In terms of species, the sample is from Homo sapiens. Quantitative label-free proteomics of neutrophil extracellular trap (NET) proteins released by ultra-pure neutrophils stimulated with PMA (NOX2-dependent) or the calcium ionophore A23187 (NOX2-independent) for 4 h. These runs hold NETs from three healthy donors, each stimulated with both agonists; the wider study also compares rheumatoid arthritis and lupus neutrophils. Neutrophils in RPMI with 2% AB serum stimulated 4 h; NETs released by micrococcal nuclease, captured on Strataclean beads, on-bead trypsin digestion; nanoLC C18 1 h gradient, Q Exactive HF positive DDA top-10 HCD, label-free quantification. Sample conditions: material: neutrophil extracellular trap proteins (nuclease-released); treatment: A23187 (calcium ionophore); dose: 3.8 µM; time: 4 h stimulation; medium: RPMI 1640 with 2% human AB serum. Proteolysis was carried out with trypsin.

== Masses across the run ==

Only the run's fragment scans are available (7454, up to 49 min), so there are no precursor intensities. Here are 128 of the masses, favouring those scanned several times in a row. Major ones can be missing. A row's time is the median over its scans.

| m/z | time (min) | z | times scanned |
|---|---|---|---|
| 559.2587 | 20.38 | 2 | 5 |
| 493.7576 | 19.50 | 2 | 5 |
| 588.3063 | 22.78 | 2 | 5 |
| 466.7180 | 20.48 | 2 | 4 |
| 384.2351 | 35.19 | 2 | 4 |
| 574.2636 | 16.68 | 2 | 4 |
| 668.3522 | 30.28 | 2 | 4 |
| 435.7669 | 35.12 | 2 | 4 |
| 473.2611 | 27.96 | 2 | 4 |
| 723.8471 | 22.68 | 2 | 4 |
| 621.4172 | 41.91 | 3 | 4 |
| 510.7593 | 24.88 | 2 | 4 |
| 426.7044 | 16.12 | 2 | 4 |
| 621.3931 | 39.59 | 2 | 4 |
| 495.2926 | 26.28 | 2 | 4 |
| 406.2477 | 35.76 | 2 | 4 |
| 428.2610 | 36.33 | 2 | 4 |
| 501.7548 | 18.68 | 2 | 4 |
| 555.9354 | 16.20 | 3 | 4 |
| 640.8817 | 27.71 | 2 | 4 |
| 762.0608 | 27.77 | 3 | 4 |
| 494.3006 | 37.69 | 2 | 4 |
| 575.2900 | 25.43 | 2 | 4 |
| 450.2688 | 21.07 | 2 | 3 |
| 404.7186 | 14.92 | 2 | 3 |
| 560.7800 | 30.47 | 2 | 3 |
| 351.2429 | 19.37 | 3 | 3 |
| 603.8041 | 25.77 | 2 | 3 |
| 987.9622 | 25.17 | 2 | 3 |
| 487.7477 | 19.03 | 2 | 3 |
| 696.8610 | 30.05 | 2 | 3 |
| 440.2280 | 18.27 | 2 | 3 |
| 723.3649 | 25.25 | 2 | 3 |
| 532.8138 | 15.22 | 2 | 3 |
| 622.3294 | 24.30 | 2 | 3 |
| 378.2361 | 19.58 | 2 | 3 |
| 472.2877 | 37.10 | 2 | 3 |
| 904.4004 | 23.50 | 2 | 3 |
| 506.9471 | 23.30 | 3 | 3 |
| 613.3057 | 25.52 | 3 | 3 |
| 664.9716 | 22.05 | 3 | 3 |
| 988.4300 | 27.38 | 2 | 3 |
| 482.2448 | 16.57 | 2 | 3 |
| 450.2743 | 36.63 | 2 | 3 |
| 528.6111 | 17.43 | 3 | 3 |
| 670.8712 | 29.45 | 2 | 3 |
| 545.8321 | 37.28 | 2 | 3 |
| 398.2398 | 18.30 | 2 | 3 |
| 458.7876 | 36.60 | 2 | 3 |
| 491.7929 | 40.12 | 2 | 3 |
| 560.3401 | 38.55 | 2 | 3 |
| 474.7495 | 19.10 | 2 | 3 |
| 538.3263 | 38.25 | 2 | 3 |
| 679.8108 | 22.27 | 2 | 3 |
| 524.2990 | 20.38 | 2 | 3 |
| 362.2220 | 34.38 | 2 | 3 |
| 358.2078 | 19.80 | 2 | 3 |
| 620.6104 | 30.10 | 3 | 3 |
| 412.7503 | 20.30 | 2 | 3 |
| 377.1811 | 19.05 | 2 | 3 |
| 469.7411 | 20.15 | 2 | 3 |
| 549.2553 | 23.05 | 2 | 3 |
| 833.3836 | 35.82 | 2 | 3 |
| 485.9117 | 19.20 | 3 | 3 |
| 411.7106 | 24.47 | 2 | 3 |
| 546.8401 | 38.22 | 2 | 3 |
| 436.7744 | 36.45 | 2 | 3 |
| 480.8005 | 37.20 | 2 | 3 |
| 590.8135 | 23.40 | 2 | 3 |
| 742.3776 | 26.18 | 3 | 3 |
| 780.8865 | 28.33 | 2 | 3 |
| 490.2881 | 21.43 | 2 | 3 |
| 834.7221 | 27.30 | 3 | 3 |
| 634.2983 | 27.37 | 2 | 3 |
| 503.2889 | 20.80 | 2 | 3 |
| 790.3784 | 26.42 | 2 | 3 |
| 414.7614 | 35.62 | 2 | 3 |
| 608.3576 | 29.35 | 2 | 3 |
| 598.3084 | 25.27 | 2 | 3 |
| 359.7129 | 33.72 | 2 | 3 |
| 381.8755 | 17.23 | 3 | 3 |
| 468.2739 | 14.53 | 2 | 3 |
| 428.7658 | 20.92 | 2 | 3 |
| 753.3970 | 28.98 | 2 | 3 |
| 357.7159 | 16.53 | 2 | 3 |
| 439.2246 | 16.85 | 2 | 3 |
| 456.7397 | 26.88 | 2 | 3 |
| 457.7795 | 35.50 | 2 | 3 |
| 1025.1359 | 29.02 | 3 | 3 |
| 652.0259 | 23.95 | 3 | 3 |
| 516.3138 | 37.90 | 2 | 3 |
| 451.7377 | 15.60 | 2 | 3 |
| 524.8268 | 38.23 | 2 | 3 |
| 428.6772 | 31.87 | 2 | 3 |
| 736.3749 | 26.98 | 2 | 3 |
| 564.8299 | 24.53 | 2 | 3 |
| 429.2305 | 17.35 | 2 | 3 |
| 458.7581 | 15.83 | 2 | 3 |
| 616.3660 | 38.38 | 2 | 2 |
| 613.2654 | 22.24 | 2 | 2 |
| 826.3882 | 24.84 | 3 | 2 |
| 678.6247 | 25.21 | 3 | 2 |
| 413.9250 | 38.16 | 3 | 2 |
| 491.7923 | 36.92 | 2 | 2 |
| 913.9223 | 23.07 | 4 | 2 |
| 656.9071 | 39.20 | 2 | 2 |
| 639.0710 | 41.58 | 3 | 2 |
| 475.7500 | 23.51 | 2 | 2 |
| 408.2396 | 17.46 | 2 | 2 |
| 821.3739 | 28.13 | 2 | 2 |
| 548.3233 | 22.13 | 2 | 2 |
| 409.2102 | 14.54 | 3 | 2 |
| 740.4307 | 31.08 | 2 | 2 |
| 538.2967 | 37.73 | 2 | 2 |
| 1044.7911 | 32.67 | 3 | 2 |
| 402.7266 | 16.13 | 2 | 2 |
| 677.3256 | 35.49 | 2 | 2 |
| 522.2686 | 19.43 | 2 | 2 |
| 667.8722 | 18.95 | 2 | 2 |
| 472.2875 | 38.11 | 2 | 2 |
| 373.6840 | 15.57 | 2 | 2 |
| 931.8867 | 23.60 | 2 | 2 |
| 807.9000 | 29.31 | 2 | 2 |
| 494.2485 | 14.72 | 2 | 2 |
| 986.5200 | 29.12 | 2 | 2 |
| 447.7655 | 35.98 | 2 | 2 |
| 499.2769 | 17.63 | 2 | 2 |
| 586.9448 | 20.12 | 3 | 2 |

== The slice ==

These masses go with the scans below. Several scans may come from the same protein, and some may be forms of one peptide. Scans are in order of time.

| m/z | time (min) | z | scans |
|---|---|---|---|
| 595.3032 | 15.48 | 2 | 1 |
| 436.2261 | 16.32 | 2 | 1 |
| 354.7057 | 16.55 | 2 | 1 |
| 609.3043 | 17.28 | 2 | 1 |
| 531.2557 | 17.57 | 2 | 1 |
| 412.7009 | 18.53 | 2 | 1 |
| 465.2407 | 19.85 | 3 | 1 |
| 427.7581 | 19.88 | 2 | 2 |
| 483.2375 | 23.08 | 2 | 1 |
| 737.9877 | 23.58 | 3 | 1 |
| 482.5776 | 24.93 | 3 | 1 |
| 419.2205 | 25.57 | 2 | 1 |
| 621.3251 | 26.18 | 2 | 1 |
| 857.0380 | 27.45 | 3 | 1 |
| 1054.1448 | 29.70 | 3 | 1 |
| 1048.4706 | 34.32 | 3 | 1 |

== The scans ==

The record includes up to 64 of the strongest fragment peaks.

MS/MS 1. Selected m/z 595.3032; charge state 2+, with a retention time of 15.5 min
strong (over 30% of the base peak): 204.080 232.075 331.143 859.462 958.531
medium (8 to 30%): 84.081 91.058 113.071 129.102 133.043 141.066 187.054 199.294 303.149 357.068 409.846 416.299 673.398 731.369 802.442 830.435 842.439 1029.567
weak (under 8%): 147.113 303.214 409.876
Explained peaks:
84.081,imm(K-NH3)
129.102,y1-H2O
133.043,a1
147.113,y1
204.080,a2
232.075,b2
303.149,a3
303.214,y2
331.143,b3
416.299,y3
673.398,y5
802.442,y6
842.439,y7-NH3
859.462,y7
958.531,y8
1029.567,y9
Peptide candidates: {"C[Carbamidomethyl]AVGEQELRK": "confident, 99%"}
From: Lactotransferrin (LTF, P02788)

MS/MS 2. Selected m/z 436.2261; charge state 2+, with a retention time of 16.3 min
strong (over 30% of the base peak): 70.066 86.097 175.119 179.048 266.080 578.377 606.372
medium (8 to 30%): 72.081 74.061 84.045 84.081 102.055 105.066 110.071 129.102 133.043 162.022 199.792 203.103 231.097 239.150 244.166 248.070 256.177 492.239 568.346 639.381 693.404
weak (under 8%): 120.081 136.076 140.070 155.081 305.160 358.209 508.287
Explained peaks:
70.066,imm(P)
72.081,imm(V)
133.043,imm(C(cam))
155.081,internal GP
179.048,y1
239.150,b2-NH3
248.070,y2-H2O
256.177,b2
266.080,y2
578.377,a6
606.372,b6
693.404,b7
Peptide candidates: {"VRGPPVSC[Carbamidomethyl]": "tentative, 45%"}
From: Lactotransferrin (LTF, P02788), if the peptide is right

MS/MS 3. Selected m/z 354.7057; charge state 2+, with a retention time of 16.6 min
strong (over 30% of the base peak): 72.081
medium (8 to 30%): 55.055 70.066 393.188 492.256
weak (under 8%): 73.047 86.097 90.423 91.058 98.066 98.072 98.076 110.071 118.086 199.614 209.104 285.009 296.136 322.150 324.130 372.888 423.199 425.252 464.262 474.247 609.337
Explained peaks:
70.066,imm(P)
72.081,imm(V)
110.071,imm(H)
118.086,y1
209.104,internal HA
296.136,internal SHA
322.150,internal PSH
393.188,internal PSHA
425.252,y4
464.262,a5
474.247,b5-H2O
492.256,b5
609.337,y6
Peptide candidates: {"VPSHAVV": "tentative, 60%"}
From: Lactotransferrin (LTF, P02788), if the peptide is right

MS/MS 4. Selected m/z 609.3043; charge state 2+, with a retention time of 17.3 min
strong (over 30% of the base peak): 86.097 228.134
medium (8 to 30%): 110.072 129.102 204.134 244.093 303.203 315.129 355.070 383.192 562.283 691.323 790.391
Explained peaks:
86.097,imm(L/I)
129.102,y1-H2O
204.134,y2
228.134,b2
244.093,internal NE
303.203,y3
315.129,internal NEA
562.283,y6
691.323,y7
790.391,y8
Peptide candidates: {"INEAVESGDVGK": "confident, 99%"}
From: Ras GTPase-activating-like protein IQGAP1 (IQGAP1, P46940)

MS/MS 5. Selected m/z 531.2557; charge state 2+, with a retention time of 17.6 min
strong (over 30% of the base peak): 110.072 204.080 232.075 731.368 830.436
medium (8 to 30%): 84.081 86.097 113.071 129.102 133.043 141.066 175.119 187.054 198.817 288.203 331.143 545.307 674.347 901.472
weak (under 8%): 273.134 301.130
Compared with scan 1, this peptide measures about 128.09 Da lighter. The peaks in common include scan 1's b2 and b3. Moved by the same mass: scan 1's y2 to 175.119 (y1 here), y3 to 288.203 (y2 here), y5 to 545.307 (y4 here), y6 to 674.347 (y5 here), y7 to 731.368 (y6 here).
Explained peaks:
86.097,imm(L/I)
133.043,a1
175.119,y1
204.080,a2
232.075,b2
288.203,y2
331.143,b3
545.307,y4
674.347,y5
731.368,y6
830.436,y7
901.472,y8
Peptide candidates: {"C[Carbamidomethyl]AVGEQELR": "confident, 99%"}
From: Lactotransferrin (LTF, P02788)

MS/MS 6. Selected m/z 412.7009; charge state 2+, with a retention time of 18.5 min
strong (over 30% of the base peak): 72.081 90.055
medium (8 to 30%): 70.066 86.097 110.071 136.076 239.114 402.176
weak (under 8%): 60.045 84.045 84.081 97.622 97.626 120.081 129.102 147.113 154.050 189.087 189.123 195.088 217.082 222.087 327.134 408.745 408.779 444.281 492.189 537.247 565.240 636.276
Explained peaks:
72.081,imm(V)
90.055,y1
110.071,imm(H)
136.076,imm(Y)
189.123,y2
239.114,b2
327.134,internal YY
402.176,b3
537.247,a4
565.240,b4
636.276,b5
Peptide candidates: {"THYYAVA": "confident, 98%"}
From: Lactotransferrin (LTF, P02788)

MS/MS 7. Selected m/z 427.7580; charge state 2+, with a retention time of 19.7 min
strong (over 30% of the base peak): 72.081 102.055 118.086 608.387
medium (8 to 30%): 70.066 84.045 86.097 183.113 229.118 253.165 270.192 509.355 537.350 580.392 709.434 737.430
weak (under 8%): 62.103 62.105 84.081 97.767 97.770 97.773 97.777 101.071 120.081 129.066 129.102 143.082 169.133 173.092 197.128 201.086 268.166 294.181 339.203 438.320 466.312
Explained peaks:
70.066,imm(P)
72.081,imm(V)
84.045,imm(E-H2O)
86.097,imm(L/I)
102.055,imm(E)
118.086,y1
143.082,internal AA
169.133,internal PV-CO
173.092,internal AE-CO
197.128,internal PV
201.086,internal AE
229.118,y2-H2O
253.165,b2-NH3
268.166,internal PVA
270.192,b2
339.203,internal PVAA
438.320,a4
466.312,b4
509.355,a5
537.350,b5
580.392,a6
608.387,b6
709.434,a7
737.430,b7
Peptide candidates: {"LRPVAAEV": "confident, 98%"}
From: Lactotransferrin (LTF, P02788)

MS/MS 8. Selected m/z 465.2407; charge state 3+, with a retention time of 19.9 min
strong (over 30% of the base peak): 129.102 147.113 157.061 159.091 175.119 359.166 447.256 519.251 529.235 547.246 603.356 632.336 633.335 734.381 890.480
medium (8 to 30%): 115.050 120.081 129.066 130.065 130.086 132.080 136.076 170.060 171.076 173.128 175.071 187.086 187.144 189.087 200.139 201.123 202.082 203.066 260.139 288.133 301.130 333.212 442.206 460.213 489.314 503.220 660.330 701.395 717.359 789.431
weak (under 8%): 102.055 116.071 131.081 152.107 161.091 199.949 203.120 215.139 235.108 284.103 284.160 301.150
Explained peaks:
129.102,y1-H2O
130.086,y1-NH3
147.113,y1
159.091,imm(W)
161.091,internal TS-CO
171.076,internal TS-H2O
173.128,internal SL-CO
175.071,internal SD-CO
187.144,internal LT-CO
189.087,internal TS
201.123,internal SL
202.082,internal NS
203.066,internal SD
215.139,internal LT
260.139,internal TW-CO
288.133,internal TW
301.130,internal WN
301.150,internal NSV
333.212,y3
359.166,b3
442.206,b4-H2O
447.256,y4
460.213,b4
519.251,a5
529.235,b5-H2O
547.246,b5
632.336,a6
633.335,y5
660.330,b6
717.359,y6-NH3
734.381,y6
Peptide candidates: {"RSDTSLTWNSVK": "confident, 99%"}
From: Lactotransferrin (LTF, P02788)

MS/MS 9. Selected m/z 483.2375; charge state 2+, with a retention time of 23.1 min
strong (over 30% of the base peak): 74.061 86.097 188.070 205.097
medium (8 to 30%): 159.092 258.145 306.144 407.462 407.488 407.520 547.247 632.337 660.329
Relative to scan 8, this peptide measures about 428.24 Da lighter. The peaks in common include that scan's b5 and b6. Shifted by that mass: scan 8's y5 to 205.097 (y1 here), y6 to 306.144 (y2 here).
Explained peaks:
74.061,imm(T)
86.097,imm(L/I)
159.092,imm(W)
205.097,y1
306.144,y2
547.247,b5
632.337,a6
660.329,b6
Peptide candidates: {"RSDTSLTW": "fairly confident, 85%"}
From: Lactotransferrin (LTF, P02788)

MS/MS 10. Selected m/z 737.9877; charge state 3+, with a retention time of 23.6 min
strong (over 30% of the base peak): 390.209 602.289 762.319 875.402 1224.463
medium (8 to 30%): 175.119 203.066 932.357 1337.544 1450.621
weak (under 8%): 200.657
Explained peaks:
175.119,y1
203.066,b2
390.209,y3
602.289,y5
762.319,y6
875.402,y7
932.357,b8
1224.463,b10
1337.544,b11
1450.621,b12
Peptide candidates: {"SDEAERDEYELLC[Carbamidomethyl]PDNTR": "fairly confident, 90%"}
From: Lactotransferrin (LTF, P02788)

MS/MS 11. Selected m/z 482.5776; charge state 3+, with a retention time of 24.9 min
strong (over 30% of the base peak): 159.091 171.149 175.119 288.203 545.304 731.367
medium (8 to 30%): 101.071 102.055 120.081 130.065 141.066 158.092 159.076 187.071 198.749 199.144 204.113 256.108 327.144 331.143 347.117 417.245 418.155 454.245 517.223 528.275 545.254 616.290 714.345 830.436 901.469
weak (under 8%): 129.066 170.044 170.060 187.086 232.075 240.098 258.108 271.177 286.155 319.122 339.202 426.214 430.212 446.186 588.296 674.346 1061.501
Relative to scan 5, the neutral mass is about 384.21 Da heavier. Shared peaks include scan 5's y1, y2, y4, y5, y6, y7 and y8. Shifted by that mass: that scan's b2 to 616.290 (b5 here).
Explained peaks:
101.071,imm(Q)
102.055,imm(E)
158.092,y1-NH3
159.076,internal GE-CO
159.091,imm(W)
171.149,a2
175.119,y1
187.071,internal GE
199.144,b2
232.075,internal C[Carbamidomethyl]A
240.098,internal EQ-H2O
258.108,internal EQ
271.177,y2-NH3
286.155,internal VW
288.203,y2
319.122,internal WC[Carbamidomethyl]-CO
331.143,internal C[Carbamidomethyl]AV
347.117,internal WC[Carbamidomethyl]
417.245,y3
418.155,internal WC[Carbamidomethyl]A
446.186,internal VWC[Carbamidomethyl]
517.223,internal VWC[Carbamidomethyl]A
528.275,y4-NH3
545.254,b4
545.304,y4
588.296,a5
616.290,b5
674.346,y5
714.345,y6-NH3
731.367,y6
830.436,y7
901.469,y8
1061.501,y9
Peptide candidates: {"VVWC[Carbamidomethyl]AVGEQELR": "confident, 99%"}
From: Lactotransferrin (LTF, P02788)

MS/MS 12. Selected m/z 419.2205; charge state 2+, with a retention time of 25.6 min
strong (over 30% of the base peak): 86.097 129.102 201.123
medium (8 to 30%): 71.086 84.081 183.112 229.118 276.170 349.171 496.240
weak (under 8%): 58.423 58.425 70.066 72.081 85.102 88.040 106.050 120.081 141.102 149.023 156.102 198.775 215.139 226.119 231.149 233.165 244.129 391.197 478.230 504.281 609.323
Explained peaks:
84.081,imm(K-NH3)
86.097,imm(L/I)
88.040,a1
106.050,y1
120.081,imm(F)
201.123,a2
229.118,b2
244.129,internal KD
276.170,internal FK
349.171,y3
391.197,internal FKD
478.230,y4-H2O
496.240,y4
504.281,internal LFKD
609.323,y5
Peptide candidates: {"DLLFKDS": "fairly confident, 95%"}
From: Lactotransferrin (LTF, P02788) (or a close relative)

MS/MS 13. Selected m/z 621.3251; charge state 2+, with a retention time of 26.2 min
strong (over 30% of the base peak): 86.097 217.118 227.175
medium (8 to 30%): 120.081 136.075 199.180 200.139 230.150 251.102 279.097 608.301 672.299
Explained peaks:
86.097,imm(L/I)
199.180,a2
217.118,y2
227.175,b2
608.301,y6-CH4SO
672.299,y6
Peptide candidates: {"ILLTEPPM[Oxidation]NPT": "leaning, 65%"}
From: Actin-related protein 2 (ACTR2, P61160), if the peptide is right

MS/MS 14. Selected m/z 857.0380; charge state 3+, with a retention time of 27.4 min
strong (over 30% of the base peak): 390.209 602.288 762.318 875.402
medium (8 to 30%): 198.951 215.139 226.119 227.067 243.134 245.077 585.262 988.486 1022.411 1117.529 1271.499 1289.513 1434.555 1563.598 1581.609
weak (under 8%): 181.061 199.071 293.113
Compared with scan 10, this peptide measures about 357.15 Da heavier. Shared peaks include scan 10's y3, y5, y6 and y7. Moved by the same mass: scan 10's b8 to 1289.513 (b11 here), b10 to 1581.609 (b13 here).
Explained peaks:
215.139,internal EL-CO
227.067,b2-H2O
243.134,internal EL
245.077,b2
293.113,internal EY
390.209,y3
585.262,y5-NH3
602.288,y5
762.318,y6
875.402,y7
988.486,y8
1117.529,y9
1271.499,b11-H2O
1289.513,b11
1434.555,b12-H2O
1563.598,b13-H2O
1581.609,b13
Peptide candidates: {"EDLSDEAERDEYELLC[Carbamidomethyl]PDNTR": "fairly confident, 90%"}
From: Lactotransferrin (LTF, P02788)

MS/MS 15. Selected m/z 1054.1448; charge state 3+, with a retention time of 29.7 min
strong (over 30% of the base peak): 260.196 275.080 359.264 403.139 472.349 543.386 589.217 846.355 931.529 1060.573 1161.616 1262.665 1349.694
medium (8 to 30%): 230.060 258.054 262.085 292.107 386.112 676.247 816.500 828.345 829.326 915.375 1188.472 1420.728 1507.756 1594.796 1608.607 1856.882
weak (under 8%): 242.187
Explained peaks:
242.187,y2-H2O
258.054,b2-NH3
260.196,y2
262.085,internal TC[Carbamidomethyl]
275.080,b2
359.264,y3
386.112,b3-NH3
403.139,b3
472.349,y4
543.386,y5
589.217,b4
676.247,b5
816.500,y7
828.345,b7-H2O
829.326,b7-NH3
846.355,b7
915.375,b8-H2O
931.529,y8
1060.573,y9
1161.616,y10
1188.472,b11-H2O
1262.665,y11
1349.694,y12
1420.728,y13
1507.756,y14
1594.796,y15
Peptide candidates: {"C[Carbamidomethyl]NQWSGLSEGSVTC[Carbamidomethyl]SSASTTEDC[Carbamidomethyl]IALVLK": "confident, 99%"}
From: Lactotransferrin (LTF, P02788)

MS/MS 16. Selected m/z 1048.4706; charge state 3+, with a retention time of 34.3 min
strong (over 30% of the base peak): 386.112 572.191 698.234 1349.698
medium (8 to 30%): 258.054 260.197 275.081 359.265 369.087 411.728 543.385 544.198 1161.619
Explained peaks:
258.054,b2
260.197,y2
359.265,y3
369.087,b3-NH3
386.112,b3
543.385,y5
544.198,a4
572.191,b4
698.234,b6-H2O
1161.619,y10
1349.698,y12
Peptide candidates: {"C[Pyro-carbamidomethyl]NQWSGLSEGSVTC[Carbamidomethyl]SSASTTEDC[Carbamidomethyl]IALVLK": "tentative, 40%"}
From: Lactotransferrin (LTF, P02788), if the peptide is right

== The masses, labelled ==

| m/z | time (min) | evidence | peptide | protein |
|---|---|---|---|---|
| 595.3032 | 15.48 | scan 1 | C[Carbamidomethyl]AVGEQELRK | LTF |
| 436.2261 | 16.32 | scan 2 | VRGPPVSC[Carbamidomethyl] (only a guess) | LTF, if the peptide is right |
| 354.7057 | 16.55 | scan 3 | VPSHAVV (uncertain) | LTF, if the peptide is right |
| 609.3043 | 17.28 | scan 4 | INEAVESGDVGK | IQGAP1 |
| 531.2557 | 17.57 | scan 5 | C[Carbamidomethyl]AVGEQELR | LTF |
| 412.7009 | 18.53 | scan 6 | THYYAVA | LTF |
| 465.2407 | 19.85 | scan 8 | RSDTSLTWNSVK | LTF |
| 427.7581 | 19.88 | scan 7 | LRPVAAEV | LTF |
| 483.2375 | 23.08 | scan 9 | RSDTSLTW | LTF |
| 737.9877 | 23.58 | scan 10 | SDEAERDEYELLC[Carbamidomethyl]PDNTR | LTF |
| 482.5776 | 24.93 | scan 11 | VVWC[Carbamidomethyl]AVGEQELR | LTF |
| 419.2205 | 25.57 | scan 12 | DLLFKDS | LTF (or a close relative) |
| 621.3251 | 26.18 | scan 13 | ILLTEPPM[Oxidation]NPT (uncertain) | ACTR2, if the peptide is right |
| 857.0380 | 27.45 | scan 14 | EDLSDEAERDEYELLC[Carbamidomethyl]PDNTR | LTF |
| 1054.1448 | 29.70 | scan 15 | C[Carbamidomethyl]NQWSGLSEGSVTC[Carbamidomethyl]SSASTTEDC[Carbamidomethyl]IALVLK | LTF |
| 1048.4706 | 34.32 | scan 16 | C[Pyro-carbamidomethyl]NQWSGLSEGSVTC[Carbamidomethyl]SSASTTEDC[Carbamidomethyl]IALVLK (only a guess) | LTF, if the peptide is right |

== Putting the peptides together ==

- Scans 1, 5, 6, 7, 8, 9, 10, 11, 12, 14 and 15: 11 peptides of Lactotransferrin (LTF, P02788). These scans cover residues 93-100, 109-115, 235-255, 316-322, 364-405 and 462-473 of its 710 residues. 1 of the peptides could also come from a close relative. Scans 2, 3 and 16 may belong here too.